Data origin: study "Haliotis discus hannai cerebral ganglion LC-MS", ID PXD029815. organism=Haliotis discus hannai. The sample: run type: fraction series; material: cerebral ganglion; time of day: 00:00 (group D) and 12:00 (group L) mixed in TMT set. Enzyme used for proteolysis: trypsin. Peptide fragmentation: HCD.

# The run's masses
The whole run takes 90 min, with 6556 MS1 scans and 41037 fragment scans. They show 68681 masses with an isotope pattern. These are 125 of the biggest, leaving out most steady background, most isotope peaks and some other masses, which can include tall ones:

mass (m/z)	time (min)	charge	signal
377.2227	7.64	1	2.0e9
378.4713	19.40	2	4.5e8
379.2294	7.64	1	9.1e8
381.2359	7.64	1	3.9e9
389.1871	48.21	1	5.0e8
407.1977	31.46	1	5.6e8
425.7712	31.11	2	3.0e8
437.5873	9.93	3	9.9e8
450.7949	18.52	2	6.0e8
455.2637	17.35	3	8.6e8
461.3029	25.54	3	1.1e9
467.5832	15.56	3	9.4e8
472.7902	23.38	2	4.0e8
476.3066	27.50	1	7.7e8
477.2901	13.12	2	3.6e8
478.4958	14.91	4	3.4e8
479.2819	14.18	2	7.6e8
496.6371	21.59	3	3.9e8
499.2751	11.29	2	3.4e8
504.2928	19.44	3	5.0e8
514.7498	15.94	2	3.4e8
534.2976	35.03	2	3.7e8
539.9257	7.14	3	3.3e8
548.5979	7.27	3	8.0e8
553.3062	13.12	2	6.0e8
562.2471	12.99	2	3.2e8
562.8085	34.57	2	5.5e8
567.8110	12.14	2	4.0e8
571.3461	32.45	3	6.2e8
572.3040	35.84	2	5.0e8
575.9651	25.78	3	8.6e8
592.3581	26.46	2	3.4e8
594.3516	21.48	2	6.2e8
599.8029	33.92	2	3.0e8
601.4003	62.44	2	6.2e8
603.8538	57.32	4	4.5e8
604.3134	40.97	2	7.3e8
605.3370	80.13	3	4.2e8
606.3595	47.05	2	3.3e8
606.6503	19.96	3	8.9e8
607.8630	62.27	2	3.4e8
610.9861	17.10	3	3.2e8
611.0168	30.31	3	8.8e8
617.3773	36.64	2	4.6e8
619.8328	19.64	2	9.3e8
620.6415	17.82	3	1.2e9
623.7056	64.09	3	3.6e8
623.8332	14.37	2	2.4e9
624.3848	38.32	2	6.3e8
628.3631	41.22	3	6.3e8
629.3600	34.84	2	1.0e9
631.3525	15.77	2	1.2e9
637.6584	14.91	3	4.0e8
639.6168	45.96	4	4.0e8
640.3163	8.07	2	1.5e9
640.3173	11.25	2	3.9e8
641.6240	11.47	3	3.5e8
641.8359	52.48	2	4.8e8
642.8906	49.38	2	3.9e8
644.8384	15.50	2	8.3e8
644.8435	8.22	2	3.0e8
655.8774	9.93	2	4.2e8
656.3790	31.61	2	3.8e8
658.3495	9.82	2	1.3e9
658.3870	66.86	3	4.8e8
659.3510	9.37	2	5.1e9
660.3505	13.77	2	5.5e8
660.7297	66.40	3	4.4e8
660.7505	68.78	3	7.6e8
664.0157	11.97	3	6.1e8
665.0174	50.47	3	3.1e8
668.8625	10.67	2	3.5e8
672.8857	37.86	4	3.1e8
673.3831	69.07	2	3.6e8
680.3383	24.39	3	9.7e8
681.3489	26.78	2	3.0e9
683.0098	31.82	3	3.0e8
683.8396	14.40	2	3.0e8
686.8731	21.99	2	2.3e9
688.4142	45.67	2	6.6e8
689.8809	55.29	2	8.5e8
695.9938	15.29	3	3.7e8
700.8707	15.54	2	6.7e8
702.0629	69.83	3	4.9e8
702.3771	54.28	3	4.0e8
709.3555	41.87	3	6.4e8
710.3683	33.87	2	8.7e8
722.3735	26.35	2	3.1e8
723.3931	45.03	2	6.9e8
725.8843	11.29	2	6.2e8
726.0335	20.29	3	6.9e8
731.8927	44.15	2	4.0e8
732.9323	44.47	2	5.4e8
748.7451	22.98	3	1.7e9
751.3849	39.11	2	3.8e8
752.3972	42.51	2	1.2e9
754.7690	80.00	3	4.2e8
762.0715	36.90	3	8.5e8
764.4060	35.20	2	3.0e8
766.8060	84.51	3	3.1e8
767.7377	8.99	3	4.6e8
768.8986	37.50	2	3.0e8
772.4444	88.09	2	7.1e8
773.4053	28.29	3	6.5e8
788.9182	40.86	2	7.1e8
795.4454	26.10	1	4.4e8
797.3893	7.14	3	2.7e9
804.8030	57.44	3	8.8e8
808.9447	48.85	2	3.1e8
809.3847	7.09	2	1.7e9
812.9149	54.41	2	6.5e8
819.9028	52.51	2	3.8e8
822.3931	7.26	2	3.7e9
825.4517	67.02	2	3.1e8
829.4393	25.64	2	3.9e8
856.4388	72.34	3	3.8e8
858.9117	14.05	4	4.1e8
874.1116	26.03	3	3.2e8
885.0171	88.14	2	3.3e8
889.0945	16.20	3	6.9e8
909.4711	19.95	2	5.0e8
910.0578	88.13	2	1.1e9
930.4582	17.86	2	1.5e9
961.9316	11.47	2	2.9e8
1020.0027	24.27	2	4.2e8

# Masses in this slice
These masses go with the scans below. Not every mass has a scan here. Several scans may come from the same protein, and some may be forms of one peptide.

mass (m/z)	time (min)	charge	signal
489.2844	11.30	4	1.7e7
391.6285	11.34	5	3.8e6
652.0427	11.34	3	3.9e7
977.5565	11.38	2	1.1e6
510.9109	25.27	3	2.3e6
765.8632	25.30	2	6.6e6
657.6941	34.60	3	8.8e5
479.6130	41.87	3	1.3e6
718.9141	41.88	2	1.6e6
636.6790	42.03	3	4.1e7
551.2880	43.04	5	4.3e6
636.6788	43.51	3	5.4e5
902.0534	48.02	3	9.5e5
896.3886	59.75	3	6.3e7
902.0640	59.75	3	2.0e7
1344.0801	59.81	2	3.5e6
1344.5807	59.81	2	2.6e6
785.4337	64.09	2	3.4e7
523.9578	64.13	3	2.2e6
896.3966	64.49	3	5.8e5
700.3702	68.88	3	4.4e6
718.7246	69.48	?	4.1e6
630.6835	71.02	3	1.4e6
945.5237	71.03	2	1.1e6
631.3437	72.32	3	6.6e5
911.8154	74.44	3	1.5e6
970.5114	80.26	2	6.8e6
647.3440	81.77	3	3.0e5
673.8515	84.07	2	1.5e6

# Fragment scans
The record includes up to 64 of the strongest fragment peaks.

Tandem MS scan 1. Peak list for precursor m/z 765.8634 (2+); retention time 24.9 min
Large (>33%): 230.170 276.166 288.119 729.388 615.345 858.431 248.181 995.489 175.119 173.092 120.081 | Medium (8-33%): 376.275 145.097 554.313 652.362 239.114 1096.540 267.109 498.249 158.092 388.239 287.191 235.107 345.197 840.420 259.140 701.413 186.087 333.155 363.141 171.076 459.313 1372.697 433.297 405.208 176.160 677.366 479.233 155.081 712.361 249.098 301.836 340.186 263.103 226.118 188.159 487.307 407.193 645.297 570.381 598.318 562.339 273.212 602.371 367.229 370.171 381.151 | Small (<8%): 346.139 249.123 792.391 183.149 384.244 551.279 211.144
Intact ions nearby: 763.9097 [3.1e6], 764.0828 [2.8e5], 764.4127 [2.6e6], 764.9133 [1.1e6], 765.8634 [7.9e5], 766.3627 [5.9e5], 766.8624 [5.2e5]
Matches: {"TADFTHENPLETR": "99%"}
Source protein: Sodium/potassium-transporting ATPase subunit alpha (A0A386IQA3, Haliotis discus)
Ion assignments: 175.119 y1, 276.166 y2, 405.208 y3, 615.345 y5, 729.388 y6, 858.431 y7, 995.489 y8, 498.249 y8++, 1096.540 y9, 173.092 b2, 288.119 b3, 158.092 y1-NH3, 259.140 y2-NH3, 598.318 y5-NH3, 712.361 y6-NH3, 840.420 y7-H2O, 155.081 b2-H2O, 145.097 a2, 183.149 int. PL-CO, 211.144 int. PL, 235.107 int. DF-CO, 239.114 int. TH, 249.098 int. HE-H2O, 249.123 int. FT, 263.103 int. DF, 267.109 int. HE, 340.186 int. PLE, 363.141 int. HEN-H2O, 381.151 int. HEN, 120.081 imm(F)

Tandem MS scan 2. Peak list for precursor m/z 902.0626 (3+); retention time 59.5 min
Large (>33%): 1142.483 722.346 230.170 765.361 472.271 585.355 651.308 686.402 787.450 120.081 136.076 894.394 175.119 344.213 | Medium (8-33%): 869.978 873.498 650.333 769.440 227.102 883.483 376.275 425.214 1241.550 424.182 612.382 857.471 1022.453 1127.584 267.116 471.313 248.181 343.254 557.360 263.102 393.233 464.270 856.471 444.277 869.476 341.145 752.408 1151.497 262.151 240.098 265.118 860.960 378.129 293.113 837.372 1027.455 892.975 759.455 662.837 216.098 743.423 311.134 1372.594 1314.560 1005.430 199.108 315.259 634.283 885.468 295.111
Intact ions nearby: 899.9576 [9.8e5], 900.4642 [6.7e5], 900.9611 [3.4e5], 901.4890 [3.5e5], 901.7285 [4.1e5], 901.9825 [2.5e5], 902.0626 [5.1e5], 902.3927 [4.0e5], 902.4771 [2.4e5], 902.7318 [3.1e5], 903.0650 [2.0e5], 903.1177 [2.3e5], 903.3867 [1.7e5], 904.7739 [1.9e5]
Matches: {"[+229.1629]-YAGEDFDDVM[+15.9949]YEQGDAPEYSR with an M+2 precursor": "90%"}
Source protein: glutathione transferase (B3VDE4, Haliotis discus)
Ion assignments: 175.119 y1, 262.151 y2, 425.214 y3, 651.308 y5, 722.346 y6, 837.372 y7, 894.394 y8, 1022.453 y9, 1151.497 y10, 1314.560 y11, 393.233 b1, 464.270 b2, 650.333 b4, 765.361 b5, 1027.455 b7, 1142.483 b8, 1241.550 b9, 634.283 y5-NH3, 1005.430 y9-NH3, 199.108 int. PE-CO, 227.102 int. PE, 263.102 int. DF, 265.118 int. YE-CO, 293.113 int. YE, 341.145 int. GDAP, 378.129 int. DFD, 120.081 imm(F), 136.076 imm(Y), 230.170 cleaved tag

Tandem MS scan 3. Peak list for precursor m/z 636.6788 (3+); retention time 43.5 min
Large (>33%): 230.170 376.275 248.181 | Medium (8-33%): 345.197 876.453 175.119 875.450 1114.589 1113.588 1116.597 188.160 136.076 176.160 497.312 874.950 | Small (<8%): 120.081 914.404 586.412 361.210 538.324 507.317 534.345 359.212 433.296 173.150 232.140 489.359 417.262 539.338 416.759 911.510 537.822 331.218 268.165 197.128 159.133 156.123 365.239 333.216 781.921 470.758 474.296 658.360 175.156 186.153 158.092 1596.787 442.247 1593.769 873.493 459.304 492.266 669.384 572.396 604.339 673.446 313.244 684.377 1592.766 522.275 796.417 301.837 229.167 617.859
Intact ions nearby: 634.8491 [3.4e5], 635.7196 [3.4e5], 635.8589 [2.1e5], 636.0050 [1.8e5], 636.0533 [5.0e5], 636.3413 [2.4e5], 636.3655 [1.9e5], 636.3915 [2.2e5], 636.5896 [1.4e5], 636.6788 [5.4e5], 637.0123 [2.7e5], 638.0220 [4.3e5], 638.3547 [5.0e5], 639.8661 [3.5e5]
Matches: {"[+229.1629]-DFGSYDEMK[+229.1629]K[+229.1629] with an M+1 precursor": "35%"}
Source protein: Superoxide dismutase (A0A5K5D8C7, Haliotis discus), if the peptide is right
Ion assignments: 376.275 y1, 497.312 y4++, 781.921 y9++, 345.197 b1, 492.266 b2, 914.404 b6, 120.081 imm(F), 136.076 imm(Y), 230.170 cleaved tag

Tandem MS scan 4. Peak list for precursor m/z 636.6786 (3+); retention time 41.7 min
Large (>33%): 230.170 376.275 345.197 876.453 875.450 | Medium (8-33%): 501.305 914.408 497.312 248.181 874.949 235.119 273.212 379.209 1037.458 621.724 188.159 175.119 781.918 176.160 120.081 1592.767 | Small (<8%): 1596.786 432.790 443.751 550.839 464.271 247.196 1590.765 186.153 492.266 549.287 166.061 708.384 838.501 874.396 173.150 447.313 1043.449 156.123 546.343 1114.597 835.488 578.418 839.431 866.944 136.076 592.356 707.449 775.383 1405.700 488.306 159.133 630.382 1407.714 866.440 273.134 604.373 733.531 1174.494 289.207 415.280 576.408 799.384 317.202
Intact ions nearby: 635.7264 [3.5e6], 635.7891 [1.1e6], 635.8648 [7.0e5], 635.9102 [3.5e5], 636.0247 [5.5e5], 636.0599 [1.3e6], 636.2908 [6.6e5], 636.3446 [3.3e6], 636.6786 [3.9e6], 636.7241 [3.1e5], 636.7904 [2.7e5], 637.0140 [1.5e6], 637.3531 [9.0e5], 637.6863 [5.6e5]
Matches: {"[+229.1629]-DFGSYDEMK[+229.1629]K[+229.1629] with an M+1 precursor": "99%"}
Source protein: Superoxide dismutase (A0A5K5D8C7, Haliotis discus)
Ion assignments: 376.275 y1, 733.531 y2, 432.790 y3++, 497.312 y4++, 708.384 y8++, 781.918 y9++, 345.197 b1, 492.266 b2, 549.287 b3, 799.384 b5, 914.408 b6, 1043.449 b7, 1174.494 b8, 488.306 y4-H2O++, 317.202 a1, 464.271 a2, 120.081 imm(F), 136.076 imm(Y), 230.170 cleaved tag

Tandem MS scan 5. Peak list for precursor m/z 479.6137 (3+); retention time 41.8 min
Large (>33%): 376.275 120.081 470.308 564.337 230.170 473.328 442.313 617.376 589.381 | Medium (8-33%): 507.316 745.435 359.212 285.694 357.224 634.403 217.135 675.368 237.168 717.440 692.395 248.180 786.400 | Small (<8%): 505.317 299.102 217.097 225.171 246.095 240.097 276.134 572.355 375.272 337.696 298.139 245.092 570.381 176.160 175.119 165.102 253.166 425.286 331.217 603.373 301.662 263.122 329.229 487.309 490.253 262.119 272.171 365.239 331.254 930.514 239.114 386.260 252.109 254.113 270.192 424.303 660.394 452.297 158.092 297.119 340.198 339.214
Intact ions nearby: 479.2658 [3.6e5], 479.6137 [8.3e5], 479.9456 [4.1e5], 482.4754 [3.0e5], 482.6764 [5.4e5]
Matches: {"RLSLFQQGMK[+229.1629]": "99%"}
Source protein: Sodium/potassium-transporting ATPase subunit alpha (A0A386IQA3, Haliotis discus)
Ion assignments: 376.275 y1, 507.316 y2, 564.337 y3, 692.395 y4, 270.192 b2, 357.224 b3, 470.308 b4, 617.376 b5, 745.435 b6, 930.514 b8, 675.368 y4-NH3, 253.166 b2-NH3, 339.214 b3-H2O, 340.198 b3-NH3, 452.297 b4-H2O, 329.229 a3, 442.313 a4, 589.381 a5, 717.440 a6, 276.134 int. FQ, 120.081 imm(F), 230.170 cleaved tag

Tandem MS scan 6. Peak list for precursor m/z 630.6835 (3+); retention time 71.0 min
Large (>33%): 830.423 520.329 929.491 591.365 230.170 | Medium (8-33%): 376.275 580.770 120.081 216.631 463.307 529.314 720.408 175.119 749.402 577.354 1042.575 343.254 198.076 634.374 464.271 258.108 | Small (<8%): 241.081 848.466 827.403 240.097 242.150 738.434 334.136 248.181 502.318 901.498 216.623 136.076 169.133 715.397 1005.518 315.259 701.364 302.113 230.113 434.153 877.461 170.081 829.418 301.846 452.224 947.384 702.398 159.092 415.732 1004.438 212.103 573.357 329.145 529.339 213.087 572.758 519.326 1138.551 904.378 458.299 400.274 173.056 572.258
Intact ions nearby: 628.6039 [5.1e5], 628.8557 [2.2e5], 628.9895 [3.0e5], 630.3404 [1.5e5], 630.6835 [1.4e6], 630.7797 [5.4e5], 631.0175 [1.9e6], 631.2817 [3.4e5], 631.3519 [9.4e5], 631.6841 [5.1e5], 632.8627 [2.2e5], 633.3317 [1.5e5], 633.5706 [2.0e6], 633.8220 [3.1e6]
Matches: {"[+229.1629]-SFLGDQQFFAGSK[+229.1629]": "90%"}
Source protein: glutathione transferase (B3VDE4, Haliotis discus)
Ion assignments: 376.275 y1, 463.307 y2, 520.329 y3, 591.365 y4, 738.434 y5, 464.271 b2, 577.354 b3, 634.374 b4, 749.402 b5, 877.461 b6, 1005.518 b7, 502.318 y3-H2O, 573.357 y4-H2O, 120.081 imm(F), 230.170 cleaved tag

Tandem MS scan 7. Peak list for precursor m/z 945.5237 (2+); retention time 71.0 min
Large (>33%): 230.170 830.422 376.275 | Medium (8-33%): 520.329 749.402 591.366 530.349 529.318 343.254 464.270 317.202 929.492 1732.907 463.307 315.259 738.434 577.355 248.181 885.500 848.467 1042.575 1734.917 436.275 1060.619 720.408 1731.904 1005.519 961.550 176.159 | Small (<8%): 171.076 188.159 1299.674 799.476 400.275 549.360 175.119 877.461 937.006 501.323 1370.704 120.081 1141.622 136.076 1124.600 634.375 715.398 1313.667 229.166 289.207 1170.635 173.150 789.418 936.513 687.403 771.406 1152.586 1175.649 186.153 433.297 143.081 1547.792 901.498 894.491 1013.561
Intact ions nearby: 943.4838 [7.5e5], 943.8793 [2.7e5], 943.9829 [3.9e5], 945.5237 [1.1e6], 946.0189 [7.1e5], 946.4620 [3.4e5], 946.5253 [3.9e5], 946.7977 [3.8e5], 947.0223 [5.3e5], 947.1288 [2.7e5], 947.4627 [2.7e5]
Same neutral mass as scan 6, at another charge and at about the same time. Recurring here: that scan's b5, b6, b7, y1, y2, y3, y4 and y5.
Matches: {"[+229.1629]-SFLGDQQFFAGSK[+229.1629]": "90%"}
Source protein: glutathione transferase (B3VDE4, Haliotis discus)
Ion assignments: 376.275 y1, 463.307 y2, 520.329 y3, 591.366 y4, 738.434 y5, 885.500 y6, 1013.561 y7, 1141.622 y8, 1313.667 y10, 317.202 b1, 464.270 b2, 577.355 b3, 634.375 b4, 749.402 b5, 877.461 b6, 1005.519 b7, 1152.586 b8, 1370.704 b10, 1124.600 y8-NH3, 289.207 a1, 436.275 a2, 549.360 a3, 936.513 precursor-H2O++, 937.006 precursor-NH3++, 120.081 imm(F), 230.170 cleaved tag

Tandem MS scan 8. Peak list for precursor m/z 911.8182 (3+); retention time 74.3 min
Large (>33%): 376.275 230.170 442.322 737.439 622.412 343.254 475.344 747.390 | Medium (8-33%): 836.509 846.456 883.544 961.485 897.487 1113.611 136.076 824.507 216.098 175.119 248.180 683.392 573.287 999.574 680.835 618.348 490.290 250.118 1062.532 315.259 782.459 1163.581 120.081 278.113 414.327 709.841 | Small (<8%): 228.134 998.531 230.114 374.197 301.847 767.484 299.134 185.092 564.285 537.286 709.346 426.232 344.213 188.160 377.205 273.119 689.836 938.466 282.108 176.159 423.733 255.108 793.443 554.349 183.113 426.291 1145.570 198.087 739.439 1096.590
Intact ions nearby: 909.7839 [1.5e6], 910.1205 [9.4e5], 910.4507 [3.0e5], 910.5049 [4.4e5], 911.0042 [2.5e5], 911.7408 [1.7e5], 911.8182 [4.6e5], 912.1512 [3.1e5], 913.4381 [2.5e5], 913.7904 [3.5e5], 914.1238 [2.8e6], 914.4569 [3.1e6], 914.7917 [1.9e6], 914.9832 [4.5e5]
Matches: {"[+229.1629]-M[+15.9949]IQEVDTTNTGAINYVDFVK[+229.1629] with an M+1 precursor": "99%"}
Source protein: Allograft inflammatory factor (Q0MUS3, Haliotis discus)
Ion assignments: 376.275 y1, 475.344 y2, 622.412 y3, 737.439 y4, 836.509 y5, 999.574 y6, 1113.611 y7, 377.205 b1, 490.290 b2, 618.348 b3, 747.390 b4, 846.456 b5, 961.485 b6, 1062.532 b7, 1163.581 b8, 1096.590 y7-NH3, 426.291 b2-CH4SO, 554.349 b3-CH4SO, 683.392 b4-CH4SO, 782.459 b5-CH4SO, 897.487 b6-CH4SO, 998.531 b7-CH4SO, 1145.570 b8-H2O, 198.087 int. TN-H2O, 216.098 int. TN, 228.134 int. IN, 230.114 int. TGA, 250.118 int. NY-CO, 255.108 int. NTG-H2O, 273.119 int. NTG, 278.113 int. NY, 120.081 imm(F), 136.076 imm(Y), 230.170 cleaved tag

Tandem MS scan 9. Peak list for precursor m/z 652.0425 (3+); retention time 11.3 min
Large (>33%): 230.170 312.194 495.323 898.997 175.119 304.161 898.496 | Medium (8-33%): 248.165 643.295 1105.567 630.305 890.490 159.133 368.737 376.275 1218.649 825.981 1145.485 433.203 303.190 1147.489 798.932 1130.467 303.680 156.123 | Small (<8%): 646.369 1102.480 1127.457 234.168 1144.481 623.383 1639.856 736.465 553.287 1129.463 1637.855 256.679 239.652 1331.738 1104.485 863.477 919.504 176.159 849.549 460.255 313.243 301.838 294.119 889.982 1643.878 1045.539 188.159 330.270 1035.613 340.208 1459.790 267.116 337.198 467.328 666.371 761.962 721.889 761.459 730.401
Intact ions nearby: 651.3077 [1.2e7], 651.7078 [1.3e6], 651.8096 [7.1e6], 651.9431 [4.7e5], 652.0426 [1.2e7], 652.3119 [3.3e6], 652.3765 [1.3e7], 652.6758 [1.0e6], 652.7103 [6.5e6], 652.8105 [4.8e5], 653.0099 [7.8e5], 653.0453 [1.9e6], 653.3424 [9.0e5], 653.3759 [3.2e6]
Matches: {"K[+229.1629]HQLLGEK[+229.1629]EEER": "65%", "[+229.1629]-KHQLLGEK[+229.1629]EEER": "35%"}
Source protein: glutathione transferase (B3VDE4, Haliotis discus)
Ion assignments, assuming the first: 175.119 y1, 304.161 y2, 433.203 y3, 919.504 y5, 460.255 y5++, 1105.567 y7, 553.287 y7++, 1218.649 y8, 1331.738 y9, 666.371 y9++, 1459.790 y10, 730.401 y10++, 798.932 y11++, 495.323 b2, 248.165 b2++, 623.383 b3, 312.194 b3++, 736.465 b4, 368.737 b4++, 849.549 b5, 1035.613 b7, 761.459 b9++, 825.981 b10++, 721.889 y10-NH3++, 239.652 b2-NH3++, 303.190 b3-H2O++, 303.680 b3-NH3++, 330.270 a1, 467.328 a2, 646.369 precursor-NH3+++, 230.170 cleaved tag, 761.962 b9++ M+1

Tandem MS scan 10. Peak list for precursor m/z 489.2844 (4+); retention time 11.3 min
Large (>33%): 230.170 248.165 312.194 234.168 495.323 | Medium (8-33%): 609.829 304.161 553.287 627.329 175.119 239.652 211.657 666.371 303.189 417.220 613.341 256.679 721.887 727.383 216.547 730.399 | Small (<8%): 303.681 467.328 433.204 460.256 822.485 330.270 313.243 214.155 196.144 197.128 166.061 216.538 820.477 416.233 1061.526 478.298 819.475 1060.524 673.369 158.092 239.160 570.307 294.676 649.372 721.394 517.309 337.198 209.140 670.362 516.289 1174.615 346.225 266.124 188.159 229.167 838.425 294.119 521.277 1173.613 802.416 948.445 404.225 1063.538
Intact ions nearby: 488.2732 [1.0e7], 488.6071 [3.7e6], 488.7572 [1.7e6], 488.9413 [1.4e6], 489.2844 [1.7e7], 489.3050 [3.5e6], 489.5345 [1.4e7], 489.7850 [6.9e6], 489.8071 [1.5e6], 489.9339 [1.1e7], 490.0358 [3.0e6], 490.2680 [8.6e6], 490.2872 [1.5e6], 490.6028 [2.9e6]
Matches: {"K[+229.1629]HQLLGEK[+229.1629]EEER": "90%", "[+229.1629]-KHQLLGEK[+229.1629]EEER": "5%"}
Source protein: glutathione transferase (B3VDE4, Haliotis discus)
Ion assignments, assuming the first: 175.119 y1, 304.161 y2, 433.204 y3, 460.256 y5++, 553.287 y7++, 609.829 y8++, 666.371 y9++, 730.399 y10++, 495.323 b2, 248.165 b2++, 312.194 b3++, 158.092 y1-NH3, 721.394 y10-H2O++, 721.887 y10-NH3++, 478.298 b2-NH3, 239.160 b2-H2O++, 239.652 b2-NH3++, 303.189 b3-H2O++, 303.681 b3-NH3++, 330.270 a1, 467.328 a2, 266.124 int. HQ, 673.369 int. GEK[+229.1629]E, 230.170 cleaved tag

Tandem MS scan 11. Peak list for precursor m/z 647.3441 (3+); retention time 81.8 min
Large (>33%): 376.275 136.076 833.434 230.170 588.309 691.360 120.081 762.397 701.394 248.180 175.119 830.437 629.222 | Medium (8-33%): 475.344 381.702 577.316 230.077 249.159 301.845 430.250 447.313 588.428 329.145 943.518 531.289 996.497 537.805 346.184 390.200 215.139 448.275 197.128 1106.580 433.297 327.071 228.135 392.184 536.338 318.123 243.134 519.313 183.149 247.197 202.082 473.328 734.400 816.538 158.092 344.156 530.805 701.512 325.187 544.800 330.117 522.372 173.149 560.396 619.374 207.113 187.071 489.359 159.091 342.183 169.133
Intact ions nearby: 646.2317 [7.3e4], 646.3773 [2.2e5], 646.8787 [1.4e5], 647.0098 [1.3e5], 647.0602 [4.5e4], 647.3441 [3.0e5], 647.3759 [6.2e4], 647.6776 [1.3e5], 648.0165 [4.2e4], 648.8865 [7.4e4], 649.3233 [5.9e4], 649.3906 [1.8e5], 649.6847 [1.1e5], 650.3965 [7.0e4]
Matches: {"[+229.1629]-EAFNAAYLELGGLGER with an M+1 precursor": "99%"}
Source protein: Sodium/potassium-transporting ATPase subunit alpha (A0A386IQA3, Haliotis discus)
Ion assignments: 175.119 y1, 531.289 y5, 588.309 y6, 701.394 y7, 830.437 y8, 943.518 y9, 1106.580 y10, 430.250 b2, 577.316 b3, 691.360 b4, 762.397 b5, 833.434 b6, 996.497 b7, 158.092 y1-NH3, 344.156 y3-NH3, 734.400 a5, 187.071 int. GE, 215.139 int. LE-CO, 228.135 int. LGG, 243.134 int. LE, 120.081 imm(F), 136.076 imm(Y), 230.170 cleaved tag

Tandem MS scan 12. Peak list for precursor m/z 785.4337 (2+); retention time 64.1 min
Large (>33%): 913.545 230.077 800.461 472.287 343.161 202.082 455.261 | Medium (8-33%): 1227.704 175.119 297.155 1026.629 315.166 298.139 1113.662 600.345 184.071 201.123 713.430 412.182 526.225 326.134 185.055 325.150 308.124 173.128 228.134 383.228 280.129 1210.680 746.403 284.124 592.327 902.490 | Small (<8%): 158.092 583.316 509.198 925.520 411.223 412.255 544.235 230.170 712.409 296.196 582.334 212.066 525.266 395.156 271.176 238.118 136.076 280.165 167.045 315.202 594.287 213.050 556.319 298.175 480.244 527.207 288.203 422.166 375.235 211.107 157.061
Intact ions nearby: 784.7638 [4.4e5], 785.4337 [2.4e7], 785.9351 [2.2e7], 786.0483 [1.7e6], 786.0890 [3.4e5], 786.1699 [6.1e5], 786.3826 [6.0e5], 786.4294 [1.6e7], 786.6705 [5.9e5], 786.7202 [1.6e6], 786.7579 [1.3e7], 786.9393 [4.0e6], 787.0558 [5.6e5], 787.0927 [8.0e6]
Matches: {"NDINSIISLQPSLR": "99%"}
Source protein: Superoxide dismutase (A0A5K5D8C7, Haliotis discus)
Ion assignments: 175.119 y1, 288.203 y2, 375.235 y3, 472.287 y4, 600.345 y5, 713.430 y6, 800.461 y7, 913.545 y8, 1026.629 y9, 1113.662 y10, 1227.704 y11, 230.077 b2, 343.161 b3, 544.235 b5, 158.092 y1-NH3, 271.176 y2-NH3, 455.261 y4-NH3, 582.334 y5-H2O, 583.316 y5-NH3, 1210.680 y11-NH3, 212.066 b2-H2O, 213.050 b2-NH3, 325.150 b3-H2O, 326.134 b3-NH3, 526.225 b5-H2O, 527.207 b5-NH3, 202.082 a2, 315.166 a3, 173.128 int. SI-CO, 201.123 int. SI, 228.134 int. IN, 280.165 int. PSL-H2O, 298.175 int. PSL

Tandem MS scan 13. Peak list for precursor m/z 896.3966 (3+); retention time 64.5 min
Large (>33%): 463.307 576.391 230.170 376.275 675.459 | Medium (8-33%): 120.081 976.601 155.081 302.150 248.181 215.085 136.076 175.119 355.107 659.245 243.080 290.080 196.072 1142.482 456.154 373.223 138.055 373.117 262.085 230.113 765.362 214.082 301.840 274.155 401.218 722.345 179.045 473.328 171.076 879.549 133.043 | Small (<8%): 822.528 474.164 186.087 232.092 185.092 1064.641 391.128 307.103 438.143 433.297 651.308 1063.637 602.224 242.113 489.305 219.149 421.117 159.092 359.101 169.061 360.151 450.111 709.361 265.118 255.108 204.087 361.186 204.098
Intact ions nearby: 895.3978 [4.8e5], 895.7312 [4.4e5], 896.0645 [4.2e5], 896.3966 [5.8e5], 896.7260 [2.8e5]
Matches: {"[+229.1629]-YAGEDFDDVMYEQGDAPEYSR with an M+1 precursor": "55%"}
Source protein: glutathione transferase (B3VDE4, Haliotis discus), if the peptide is right
Ion assignments: 175.119 y1, 651.308 y5, 722.345 y6, 765.362 b5, 1142.482 b8, 120.081 imm(F), 136.076 imm(Y), 230.170 cleaved tag

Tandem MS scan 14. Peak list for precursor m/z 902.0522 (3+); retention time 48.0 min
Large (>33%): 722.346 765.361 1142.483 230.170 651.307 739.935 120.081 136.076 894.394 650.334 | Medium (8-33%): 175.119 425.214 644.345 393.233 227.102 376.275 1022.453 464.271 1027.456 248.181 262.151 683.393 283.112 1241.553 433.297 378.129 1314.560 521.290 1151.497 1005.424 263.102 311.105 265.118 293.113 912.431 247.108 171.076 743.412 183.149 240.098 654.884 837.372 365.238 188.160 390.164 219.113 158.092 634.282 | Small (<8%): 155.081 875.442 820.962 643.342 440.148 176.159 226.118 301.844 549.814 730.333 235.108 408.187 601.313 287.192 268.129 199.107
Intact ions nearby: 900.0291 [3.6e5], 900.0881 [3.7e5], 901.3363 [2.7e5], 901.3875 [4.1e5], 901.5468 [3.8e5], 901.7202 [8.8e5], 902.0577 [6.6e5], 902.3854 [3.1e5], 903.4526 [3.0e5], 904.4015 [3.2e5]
Matches: {"[+229.1629]-YAGEDFDDVM[+15.9949]YEQGDAPEYSR with an M+2 precursor": "99%"}
Source protein: glutathione transferase (B3VDE4, Haliotis discus)
Ion assignments: 175.119 y1, 262.151 y2, 425.214 y3, 651.307 y5, 722.346 y6, 837.372 y7, 894.394 y8, 1022.453 y9, 1151.497 y10, 1314.560 y11, 393.233 b1, 464.271 b2, 521.290 b3, 650.334 b4, 765.361 b5, 912.431 b6, 1027.456 b7, 1142.483 b8, 1241.553 b9, 158.092 y1-NH3, 408.187 y3-NH3, 634.282 y5-NH3, 1005.424 y9-NH3, 365.238 a1, 199.107 int. PE-CO, 227.102 int. PE, 235.108 int. DF-CO, 263.102 int. DF, 265.118 int. YE-CO, 283.112 int. M[+15.9949]Y-CO, 293.113 int. YE, 311.105 int. M[+15.9949]Y, 378.129 int. DFD, 390.164 int. PEY, 440.148 int. M[+15.9949]YE, 120.081 imm(F), 136.076 imm(Y), 230.170 cleaved tag

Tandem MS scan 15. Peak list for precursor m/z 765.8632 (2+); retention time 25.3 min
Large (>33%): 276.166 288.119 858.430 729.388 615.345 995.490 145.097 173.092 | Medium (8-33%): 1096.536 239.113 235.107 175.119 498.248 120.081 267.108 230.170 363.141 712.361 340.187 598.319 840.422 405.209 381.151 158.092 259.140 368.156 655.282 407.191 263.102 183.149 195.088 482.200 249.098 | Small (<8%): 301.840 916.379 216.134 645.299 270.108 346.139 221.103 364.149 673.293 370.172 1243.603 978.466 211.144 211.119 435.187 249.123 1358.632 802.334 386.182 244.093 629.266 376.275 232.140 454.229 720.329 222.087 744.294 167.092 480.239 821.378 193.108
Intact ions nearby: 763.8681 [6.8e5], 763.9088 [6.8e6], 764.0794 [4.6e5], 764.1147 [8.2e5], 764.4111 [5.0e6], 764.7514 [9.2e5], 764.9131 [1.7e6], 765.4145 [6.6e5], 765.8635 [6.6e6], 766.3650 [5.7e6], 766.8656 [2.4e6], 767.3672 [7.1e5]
The same precursor as scan 1 and at about the same time. Shared peaks include scan 1's y2, y3, y5, y6, y7, y8, y8++ and y9.
Matches: {"TADFTHENPLETR": "99%"}
Source protein: Sodium/potassium-transporting ATPase subunit alpha (A0A386IQA3, Haliotis discus)
Ion assignments: 175.119 y1, 276.166 y2, 405.209 y3, 615.345 y5, 729.388 y6, 858.430 y7, 995.490 y8, 498.248 y8++, 1096.536 y9, 1243.603 y10, 1358.632 y11, 173.092 b2, 288.119 b3, 435.187 b4, 673.293 b6, 802.334 b7, 916.379 b8, 158.092 y1-NH3, 259.140 y2-NH3, 598.319 y5-NH3, 712.361 y6-NH3, 840.422 y7-H2O, 978.466 y8-NH3, 270.108 b3-H2O, 655.282 b6-H2O, 145.097 a2, 407.191 a4, 645.299 a6, 183.149 int. PL-CO, 211.119 int. TH-CO, 211.144 int. PL, 221.103 int. TH-H2O, 235.107 int. DF-CO, 239.113 int. TH, 244.093 int. EN, 249.098 int. HE-H2O, 249.123 int. FT, 263.102 int. DF, 267.108 int. HE, 340.187 int. PLE, 346.139 int. DFT-H2O, 363.141 int. HEN-H2O, 364.149 int. DFT, 368.156 int. THE, 381.151 int. HEN, 386.182 int. FTH, 454.229 int. ENPL, 482.200 int. THEN, 120.081 imm(F)

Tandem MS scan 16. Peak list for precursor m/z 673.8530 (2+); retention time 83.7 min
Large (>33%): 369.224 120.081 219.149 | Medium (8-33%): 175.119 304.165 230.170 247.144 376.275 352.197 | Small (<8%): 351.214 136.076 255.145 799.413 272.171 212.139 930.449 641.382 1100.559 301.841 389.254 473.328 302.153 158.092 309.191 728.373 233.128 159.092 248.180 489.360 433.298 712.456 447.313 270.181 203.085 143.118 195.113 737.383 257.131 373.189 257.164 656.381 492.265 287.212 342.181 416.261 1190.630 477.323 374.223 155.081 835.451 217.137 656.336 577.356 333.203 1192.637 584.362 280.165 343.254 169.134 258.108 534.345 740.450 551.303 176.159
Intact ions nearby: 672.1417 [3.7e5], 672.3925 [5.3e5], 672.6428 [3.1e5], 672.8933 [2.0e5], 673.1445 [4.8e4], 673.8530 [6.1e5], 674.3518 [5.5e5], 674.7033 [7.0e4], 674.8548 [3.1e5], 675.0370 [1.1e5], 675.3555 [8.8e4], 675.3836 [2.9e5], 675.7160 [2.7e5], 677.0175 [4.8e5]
Matches: {"FVGLMAMIDPPR": "99%"}
Source protein: Sodium/potassium-transporting ATPase subunit alpha (A0A386IQA3, Haliotis discus)
Ion assignments: 175.119 y1, 272.171 y2, 369.224 y3, 728.373 y6, 799.413 y7, 930.449 y8, 1100.559 y10, 247.144 b2, 304.165 b3, 158.092 y1-NH3, 255.145 y2-NH3, 351.214 y3-H2O, 352.197 y3-NH3, 219.149 a2, 195.113 int. PP, 203.085 int. MA, 270.181 int. VGL, 302.153 int. GLM, 373.189 int. GLMA, 120.081 imm(F)

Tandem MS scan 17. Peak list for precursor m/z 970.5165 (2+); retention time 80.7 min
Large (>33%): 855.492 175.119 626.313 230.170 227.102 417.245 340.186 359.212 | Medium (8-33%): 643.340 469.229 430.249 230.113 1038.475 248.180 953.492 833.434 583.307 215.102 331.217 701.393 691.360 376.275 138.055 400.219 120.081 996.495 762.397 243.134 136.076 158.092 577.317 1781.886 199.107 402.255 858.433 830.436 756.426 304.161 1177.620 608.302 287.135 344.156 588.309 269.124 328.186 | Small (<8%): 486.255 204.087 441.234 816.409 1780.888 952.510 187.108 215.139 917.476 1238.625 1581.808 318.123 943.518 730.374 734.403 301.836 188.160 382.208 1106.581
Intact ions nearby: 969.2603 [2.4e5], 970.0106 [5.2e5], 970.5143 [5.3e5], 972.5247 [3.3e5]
Matches: {"[+229.1629]-EAFNAAYLELGGLGER with an M+1 precursor": "99%"}
Source protein: Sodium/potassium-transporting ATPase subunit alpha (A0A386IQA3, Haliotis discus)
Ion assignments: 175.119 y1, 304.161 y2, 588.309 y6, 701.393 y7, 830.436 y8, 943.518 y9, 1106.581 y10, 1177.620 y11, 359.212 b1, 430.249 b2, 577.317 b3, 691.360 b4, 762.397 b5, 833.434 b6, 996.495 b7, 1238.625 b9, 158.092 y1-NH3, 287.135 y2-NH3, 344.156 y3-NH3, 816.409 b6-NH3, 331.217 a1, 402.255 a2, 734.403 a5, 120.081 imm(F), 136.076 imm(Y), 230.170 cleaved tag

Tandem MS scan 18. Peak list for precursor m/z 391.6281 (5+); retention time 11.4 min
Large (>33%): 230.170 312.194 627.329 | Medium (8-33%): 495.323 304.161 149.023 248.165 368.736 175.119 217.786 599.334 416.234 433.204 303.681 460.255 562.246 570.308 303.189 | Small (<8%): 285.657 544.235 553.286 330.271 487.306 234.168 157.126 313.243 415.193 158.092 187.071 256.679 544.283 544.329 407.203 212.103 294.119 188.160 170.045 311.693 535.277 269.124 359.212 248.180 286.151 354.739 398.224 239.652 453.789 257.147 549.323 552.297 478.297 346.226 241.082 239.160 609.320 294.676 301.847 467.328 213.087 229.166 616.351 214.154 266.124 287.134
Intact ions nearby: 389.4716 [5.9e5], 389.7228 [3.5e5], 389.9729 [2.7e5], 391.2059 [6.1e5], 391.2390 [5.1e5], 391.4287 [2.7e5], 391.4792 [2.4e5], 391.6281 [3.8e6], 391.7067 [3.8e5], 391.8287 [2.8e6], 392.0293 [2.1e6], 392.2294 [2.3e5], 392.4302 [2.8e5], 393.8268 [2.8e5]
Same neutral mass as scan 10, in a different charge state and at about the same time. A modification may sit on another residue here, which would move the fragments between the two sites. The peaks in common include scan 10's b2, b2++, b3++, y1, y2, y3, y5++ and y7++.
Matches: {"[+229.1629]-KHQLLGEK[+229.1629]EEER": "90%", "K[+229.1629]HQLLGEK[+229.1629]EEER": "5%"}
Source protein: glutathione transferase (B3VDE4, Haliotis discus)
Ion assignments, assuming the first: 175.119 y1, 304.161 y2, 433.204 y3, 562.246 y4, 460.255 y5++, 553.286 y7++, 495.323 b2, 248.165 b2++, 312.194 b3++, 368.736 b4++, 453.789 b6++, 158.092 y1-NH3, 286.151 y2-H2O, 287.134 y2-NH3, 415.193 y3-H2O, 544.235 y4-H2O, 544.283 y7-H2O++, 478.297 b2-NH3, 239.160 b2-H2O++, 239.652 b2-NH3++, 303.189 b3-H2O++, 303.681 b3-NH3++, 330.271 a1, 467.328 a2, 187.071 int. GE, 266.124 int. HQ, 487.306 int. EK[+229.1629], 544.329 int. GEK[+229.1629], 616.351 int. EK[+229.1629]E, 230.170 cleaved tag

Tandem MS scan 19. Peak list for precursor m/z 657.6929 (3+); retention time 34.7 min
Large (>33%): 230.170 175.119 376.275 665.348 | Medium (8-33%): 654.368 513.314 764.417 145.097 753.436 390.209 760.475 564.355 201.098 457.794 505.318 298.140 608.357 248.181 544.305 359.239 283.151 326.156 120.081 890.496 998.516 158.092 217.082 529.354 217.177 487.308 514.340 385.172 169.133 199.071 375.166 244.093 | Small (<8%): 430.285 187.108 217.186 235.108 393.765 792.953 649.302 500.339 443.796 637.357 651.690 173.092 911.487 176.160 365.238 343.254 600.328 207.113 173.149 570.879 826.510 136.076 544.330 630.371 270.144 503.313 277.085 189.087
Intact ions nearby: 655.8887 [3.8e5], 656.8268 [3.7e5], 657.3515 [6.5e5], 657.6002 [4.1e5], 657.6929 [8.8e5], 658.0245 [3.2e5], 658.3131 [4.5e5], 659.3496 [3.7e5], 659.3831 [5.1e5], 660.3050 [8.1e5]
Matches: no peptide assigned

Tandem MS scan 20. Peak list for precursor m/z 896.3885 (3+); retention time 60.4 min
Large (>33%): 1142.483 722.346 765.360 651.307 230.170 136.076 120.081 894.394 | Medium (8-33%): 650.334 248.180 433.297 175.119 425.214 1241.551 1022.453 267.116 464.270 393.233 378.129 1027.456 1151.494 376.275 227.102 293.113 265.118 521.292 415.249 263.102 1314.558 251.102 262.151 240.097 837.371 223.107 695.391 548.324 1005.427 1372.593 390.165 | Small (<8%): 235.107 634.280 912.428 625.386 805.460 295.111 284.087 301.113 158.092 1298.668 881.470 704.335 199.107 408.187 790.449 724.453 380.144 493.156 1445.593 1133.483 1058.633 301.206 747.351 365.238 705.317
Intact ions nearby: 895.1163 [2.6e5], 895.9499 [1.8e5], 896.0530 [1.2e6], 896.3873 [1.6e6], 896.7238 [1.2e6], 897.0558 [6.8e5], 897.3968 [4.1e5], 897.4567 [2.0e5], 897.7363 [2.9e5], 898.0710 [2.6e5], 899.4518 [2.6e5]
Matches: {"[+229.1629]-YAGEDFDDVMYEQGDAPEYSR with an M+1 precursor": "99%"}
Source protein: glutathione transferase (B3VDE4, Haliotis discus)
Ion assignments: 175.119 y1, 262.151 y2, 425.214 y3, 651.307 y5, 722.346 y6, 837.371 y7, 894.394 y8, 1022.453 y9, 1151.494 y10, 1314.558 y11, 1445.593 y12, 393.233 b1, 464.270 b2, 521.292 b3, 650.334 b4, 765.360 b5, 912.428 b6, 1027.456 b7, 1142.483 b8, 1241.551 b9, 1372.593 b10, 158.092 y1-NH3, 408.187 y3-NH3, 634.280 y5-NH3, 704.335 y6-H2O, 705.317 y6-NH3, 1005.427 y9-NH3, 1133.483 y10-H2O, 747.351 b5-H2O, 365.238 a1, 199.107 int. PE-CO, 223.107 int. YS-CO, 227.102 int. PE, 235.107 int. DF-CO, 251.102 int. YS, 263.102 int. DF, 265.118 int. YE-CO, 267.116 int. MY-CO, 293.113 int. YE, 295.111 int. MY, 301.113 int. QGD, 378.129 int. DFD, 380.144 int. EYS, 390.165 int. PEY, 493.156 int. DFDD, 120.081 imm(F), 136.076 imm(Y), 230.170 cleaved tag

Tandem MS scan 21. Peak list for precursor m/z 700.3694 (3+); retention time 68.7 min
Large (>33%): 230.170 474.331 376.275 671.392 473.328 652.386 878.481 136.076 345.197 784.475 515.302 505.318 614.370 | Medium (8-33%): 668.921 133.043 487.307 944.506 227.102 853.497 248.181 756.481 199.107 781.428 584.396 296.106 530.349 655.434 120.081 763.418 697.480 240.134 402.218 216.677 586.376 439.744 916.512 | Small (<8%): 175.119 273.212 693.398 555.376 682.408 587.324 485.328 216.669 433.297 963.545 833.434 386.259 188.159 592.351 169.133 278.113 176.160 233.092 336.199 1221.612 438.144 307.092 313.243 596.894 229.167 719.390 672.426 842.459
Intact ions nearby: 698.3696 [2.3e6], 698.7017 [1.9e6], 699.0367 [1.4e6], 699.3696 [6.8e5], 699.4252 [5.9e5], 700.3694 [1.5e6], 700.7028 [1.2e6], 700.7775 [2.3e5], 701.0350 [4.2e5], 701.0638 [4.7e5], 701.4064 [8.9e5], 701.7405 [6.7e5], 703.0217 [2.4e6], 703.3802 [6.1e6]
Matches: {"[+229.1629]-N[+0.9840]GIVGLC[+57.0215]YNPEFEK[+229.1629]": "99%"}
Source protein: glutathione transferase (B3VDE4, Haliotis discus)
Ion assignments: 376.275 y1, 505.318 y2, 652.386 y3, 781.428 y4, 878.481 y5, 439.744 y5++, 345.197 b1, 402.218 b2, 515.302 b3, 614.370 b4, 671.392 b5, 784.475 b6, 944.506 b7, 1221.612 b9, 763.418 y4-H2O, 487.307 a3, 586.376 a4, 756.481 a6, 916.512 a7, 199.107 int. PE-CO, 227.102 int. PE, 278.113 int. YN, 438.144 int. C[+57.0215]YN, 120.081 imm(F), 133.043 imm(C(cam)), 136.076 imm(Y), 230.170 cleaved tag

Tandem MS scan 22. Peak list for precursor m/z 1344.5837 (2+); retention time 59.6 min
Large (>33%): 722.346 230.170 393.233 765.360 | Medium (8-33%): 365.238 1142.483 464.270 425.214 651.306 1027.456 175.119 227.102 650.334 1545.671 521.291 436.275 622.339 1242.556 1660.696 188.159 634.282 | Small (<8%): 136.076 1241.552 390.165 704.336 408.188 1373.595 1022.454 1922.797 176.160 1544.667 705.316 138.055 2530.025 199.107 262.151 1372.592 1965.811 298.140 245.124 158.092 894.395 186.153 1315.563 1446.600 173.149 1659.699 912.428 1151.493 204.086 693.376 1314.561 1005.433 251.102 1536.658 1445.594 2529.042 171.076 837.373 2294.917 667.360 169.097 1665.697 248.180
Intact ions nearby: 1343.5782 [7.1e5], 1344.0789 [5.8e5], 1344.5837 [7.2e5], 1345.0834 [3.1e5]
Matches: {"[+229.1629]-YAGEDFDDVMYEQGDAPEYSR with an M+2 precursor": "99%"}
Source protein: glutathione transferase (B3VDE4, Haliotis discus)
Ion assignments: 175.119 y1, 262.151 y2, 425.214 y3, 651.306 y5, 722.346 y6, 837.373 y7, 894.395 y8, 1022.454 y9, 1151.493 y10, 1314.561 y11, 1445.594 y12, 1544.667 y13, 1659.699 y14, 393.233 b1, 464.270 b2, 521.291 b3, 650.334 b4, 765.360 b5, 912.428 b6, 1027.456 b7, 1142.483 b8, 1241.552 b9, 1372.592 b10, 158.092 y1-NH3, 245.124 y2-NH3, 408.188 y3-NH3, 634.282 y5-NH3, 704.336 y6-H2O, 705.316 y6-NH3, 1005.433 y9-NH3, 365.238 a1, 436.275 a2, 622.339 a4, 169.097 int. AP, 199.107 int. PE-CO, 227.102 int. PE, 251.102 int. YS, 298.140 int. APE, 390.165 int. PEY, 136.076 imm(Y), 230.170 cleaved tag, 1242.556 b9 M+1, 1315.563 y11 M+1, 1373.595 b10 M+1, 1446.600 y12 M+1, 1545.671 y13 M+1, 1660.696 y14 M+1

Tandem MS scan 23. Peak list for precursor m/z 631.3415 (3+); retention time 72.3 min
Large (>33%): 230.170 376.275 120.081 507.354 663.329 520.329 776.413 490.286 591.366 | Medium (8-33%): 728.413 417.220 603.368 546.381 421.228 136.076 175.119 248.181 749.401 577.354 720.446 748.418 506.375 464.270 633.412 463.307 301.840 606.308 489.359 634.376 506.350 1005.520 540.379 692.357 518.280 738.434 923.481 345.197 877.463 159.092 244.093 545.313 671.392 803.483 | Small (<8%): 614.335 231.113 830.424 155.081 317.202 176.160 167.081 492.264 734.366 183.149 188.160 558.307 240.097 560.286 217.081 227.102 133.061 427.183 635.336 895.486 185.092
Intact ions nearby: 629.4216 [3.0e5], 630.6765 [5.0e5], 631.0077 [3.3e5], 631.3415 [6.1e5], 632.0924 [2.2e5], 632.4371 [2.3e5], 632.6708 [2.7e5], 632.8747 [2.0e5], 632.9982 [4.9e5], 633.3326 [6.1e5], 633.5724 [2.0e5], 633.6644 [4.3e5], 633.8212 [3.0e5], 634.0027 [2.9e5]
Matches: {"[+229.1629]-SFLGDQQFFAGSK[+229.1629] with an M+2 precursor": "80%", "[+229.1629]-SFLGDQQ[+0.9840]FFAGSK[+229.1629] with an M+1 precursor": "10%"}
Source protein: glutathione transferase (B3VDE4, Haliotis discus)
Ion assignments, assuming the first: 376.275 y1, 463.307 y2, 520.329 y3, 591.366 y4, 738.434 y5, 317.202 b1, 464.270 b2, 577.354 b3, 634.376 b4, 749.401 b5, 877.463 b6, 1005.520 b7, 120.081 imm(F), 230.170 cleaved tag

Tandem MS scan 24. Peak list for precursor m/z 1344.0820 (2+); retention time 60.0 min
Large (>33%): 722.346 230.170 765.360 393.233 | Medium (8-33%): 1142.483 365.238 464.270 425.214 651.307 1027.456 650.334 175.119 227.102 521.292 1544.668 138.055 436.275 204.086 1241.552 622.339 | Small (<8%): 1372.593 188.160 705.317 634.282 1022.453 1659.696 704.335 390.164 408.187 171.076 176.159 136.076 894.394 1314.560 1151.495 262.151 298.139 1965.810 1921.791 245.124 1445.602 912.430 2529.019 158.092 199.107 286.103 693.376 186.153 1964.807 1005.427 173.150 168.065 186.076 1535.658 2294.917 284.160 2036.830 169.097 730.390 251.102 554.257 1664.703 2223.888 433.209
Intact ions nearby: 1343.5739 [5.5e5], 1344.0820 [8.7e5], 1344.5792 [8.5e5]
Matches: {"[+229.1629]-YAGEDFDDVMYEQGDAPEYSR with an M+1 precursor": "99%"}
Source protein: glutathione transferase (B3VDE4, Haliotis discus)
Ion assignments: 175.119 y1, 262.151 y2, 425.214 y3, 554.257 y4, 651.307 y5, 722.346 y6, 894.394 y8, 1022.453 y9, 1151.495 y10, 1314.560 y11, 1445.602 y12, 1544.668 y13, 1659.696 y14, 1921.791 y16, 2036.830 y17, 393.233 b1, 464.270 b2, 521.292 b3, 650.334 b4, 765.360 b5, 912.430 b6, 1027.456 b7, 1142.483 b8, 1241.552 b9, 1372.593 b10, 1535.658 b11, 1664.703 b12, 1964.807 b15, 158.092 y1-NH3, 245.124 y2-NH3, 408.187 y3-NH3, 634.282 y5-NH3, 704.335 y6-H2O, 705.317 y6-NH3, 1005.427 y9-NH3, 365.238 a1, 436.275 a2, 622.339 a4, 169.097 int. AP, 199.107 int. PE-CO, 227.102 int. PE, 251.102 int. YS, 298.139 int. APE, 390.164 int. PEY, 136.076 imm(Y), 230.170 cleaved tag, 1965.810 b15 M+1

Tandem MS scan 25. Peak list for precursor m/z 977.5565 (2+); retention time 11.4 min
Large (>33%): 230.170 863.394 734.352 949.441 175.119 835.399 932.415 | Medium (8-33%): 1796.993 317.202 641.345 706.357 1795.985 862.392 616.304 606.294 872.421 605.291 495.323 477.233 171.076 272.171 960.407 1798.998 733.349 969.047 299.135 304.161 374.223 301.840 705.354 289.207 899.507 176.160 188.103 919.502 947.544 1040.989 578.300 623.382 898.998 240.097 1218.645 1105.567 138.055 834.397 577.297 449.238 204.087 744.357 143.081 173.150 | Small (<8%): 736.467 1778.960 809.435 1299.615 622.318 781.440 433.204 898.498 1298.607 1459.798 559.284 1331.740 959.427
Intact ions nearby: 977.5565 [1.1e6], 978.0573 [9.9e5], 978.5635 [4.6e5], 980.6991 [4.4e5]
Same neutral mass as scan 18, in a different charge state and at about the same time. Shared peaks include scan 18's b2, y1, y2 and y3.
Matches: {"[+229.1629]-KHQLLGEK[+229.1629]EEER": "55%", "K[+229.1629]HQLLGEK[+229.1629]EEER": "35%"}
Source protein: glutathione transferase (B3VDE4, Haliotis discus)
Ion assignments, assuming the first: 175.119 y1, 304.161 y2, 433.204 y3, 919.502 y5, 1105.567 y7, 1218.645 y8, 1331.740 y9, 1459.798 y10, 495.323 b2, 623.382 b3, 736.467 b4, 969.047 precursor-NH3++, 230.170 cleaved tag

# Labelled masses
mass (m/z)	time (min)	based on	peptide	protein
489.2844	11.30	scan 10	K[+229.1629]HQLLGEK[+229.1629]EEER (site uncertain)	glutathione transferase (B3VDE4)
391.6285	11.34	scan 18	[+229.1629]-KHQLLGEK[+229.1629]EEER (site uncertain)	glutathione transferase (B3VDE4)
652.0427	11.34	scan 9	K[+229.1629]HQLLGEK[+229.1629]EEER (site uncertain)	glutathione transferase (B3VDE4)
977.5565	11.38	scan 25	[+229.1629]-KHQLLGEK[+229.1629]EEER (site uncertain)	glutathione transferase (B3VDE4)
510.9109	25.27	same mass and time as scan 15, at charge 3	TADFTHENPLETR	Sodium/potassium-transporting ATPase subunit alpha (A0A386IQA3)
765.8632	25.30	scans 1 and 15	TADFTHENPLETR	Sodium/potassium-transporting ATPase subunit alpha (A0A386IQA3)
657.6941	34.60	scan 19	unlabelled	-
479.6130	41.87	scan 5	RLSLFQQGMK[+229.1629]	Sodium/potassium-transporting ATPase subunit alpha (A0A386IQA3)
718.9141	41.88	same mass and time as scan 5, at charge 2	RLSLFQQGMK[+229.1629]	Sodium/potassium-transporting ATPase subunit alpha (A0A386IQA3)
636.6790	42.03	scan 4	[+229.1629]-DFGSYDEMK[+229.1629]K[+229.1629] with an M+1 precursor	Superoxide dismutase (A0A5K5D8C7)
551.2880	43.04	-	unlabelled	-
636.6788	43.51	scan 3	[+229.1629]-DFGSYDEMK[+229.1629]K[+229.1629] with an M+1 precursor (only a guess)	Superoxide dismutase (A0A5K5D8C7), if the peptide is right
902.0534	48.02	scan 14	[+229.1629]-YAGEDFDDVM[+15.9949]YEQGDAPEYSR with an M+2 precursor	glutathione transferase (B3VDE4)
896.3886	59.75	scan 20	[+229.1629]-YAGEDFDDVMYEQGDAPEYSR with an M+1 precursor	glutathione transferase (B3VDE4)
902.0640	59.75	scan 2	[+229.1629]-YAGEDFDDVM[+15.9949]YEQGDAPEYSR with an M+2 precursor	glutathione transferase (B3VDE4)
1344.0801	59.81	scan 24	[+229.1629]-YAGEDFDDVMYEQGDAPEYSR with an M+1 precursor	glutathione transferase (B3VDE4)
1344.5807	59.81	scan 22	[+229.1629]-YAGEDFDDVMYEQGDAPEYSR with an M+2 precursor	glutathione transferase (B3VDE4)
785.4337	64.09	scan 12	NDINSIISLQPSLR	Superoxide dismutase (A0A5K5D8C7)
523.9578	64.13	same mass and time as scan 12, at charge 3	NDINSIISLQPSLR	Superoxide dismutase (A0A5K5D8C7)
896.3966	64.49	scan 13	[+229.1629]-YAGEDFDDVMYEQGDAPEYSR with an M+1 precursor (uncertain)	glutathione transferase (B3VDE4), if the peptide is right
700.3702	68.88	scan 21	[+229.1629]-N[+0.9840]GIVGLC[+57.0215]YNPEFEK[+229.1629]	glutathione transferase (B3VDE4)
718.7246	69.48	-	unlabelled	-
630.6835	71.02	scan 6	[+229.1629]-SFLGDQQFFAGSK[+229.1629]	glutathione transferase (B3VDE4)
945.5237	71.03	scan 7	[+229.1629]-SFLGDQQFFAGSK[+229.1629]	glutathione transferase (B3VDE4)
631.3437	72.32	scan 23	[+229.1629]-SFLGDQQFFAGSK[+229.1629] with an M+2 precursor (uncertain)	glutathione transferase (B3VDE4)
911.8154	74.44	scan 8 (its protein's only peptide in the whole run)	[+229.1629]-M[+15.9949]IQEVDTTNTGAINYVDFVK[+229.1629] with an M+1 precursor	Allograft inflammatory factor (Q0MUS3) (rests on one peptide)
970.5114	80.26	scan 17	[+229.1629]-EAFNAAYLELGGLGER with an M+1 precursor	Sodium/potassium-transporting ATPase subunit alpha (A0A386IQA3)
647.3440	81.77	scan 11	[+229.1629]-EAFNAAYLELGGLGER with an M+1 precursor	Sodium/potassium-transporting ATPase subunit alpha (A0A386IQA3)
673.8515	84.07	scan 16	FVGLMAMIDPPR	Sodium/potassium-transporting ATPase subunit alpha (A0A386IQA3)

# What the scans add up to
- Scans 1, 5, 11, 15, 16 and 17: 4 peptides of Sodium/potassium-transporting ATPase subunit alpha (A0A386IQA3, Haliotis discus). These scans cover residues 237-249, 545-560, 594-605 and 950-959 of its 1032 residues.
- Scans 2, 6, 7, 9, 10, 14, 18, 20, 21, 22, 23, 24 and 25: 4 peptides of glutathione transferase (B3VDE4, Haliotis discus). These scans cover residues 22-42, 82-93, 108-121 and 139-151 of its 215 residues. Scan 13 may belong here too.
- Scans 4 and 12: 2 peptides of Superoxide dismutase (A0A5K5D8C7, Haliotis discus). These scans cover residues 78-91 and 126-135 of its 226 residues. Scan 3 may belong here too.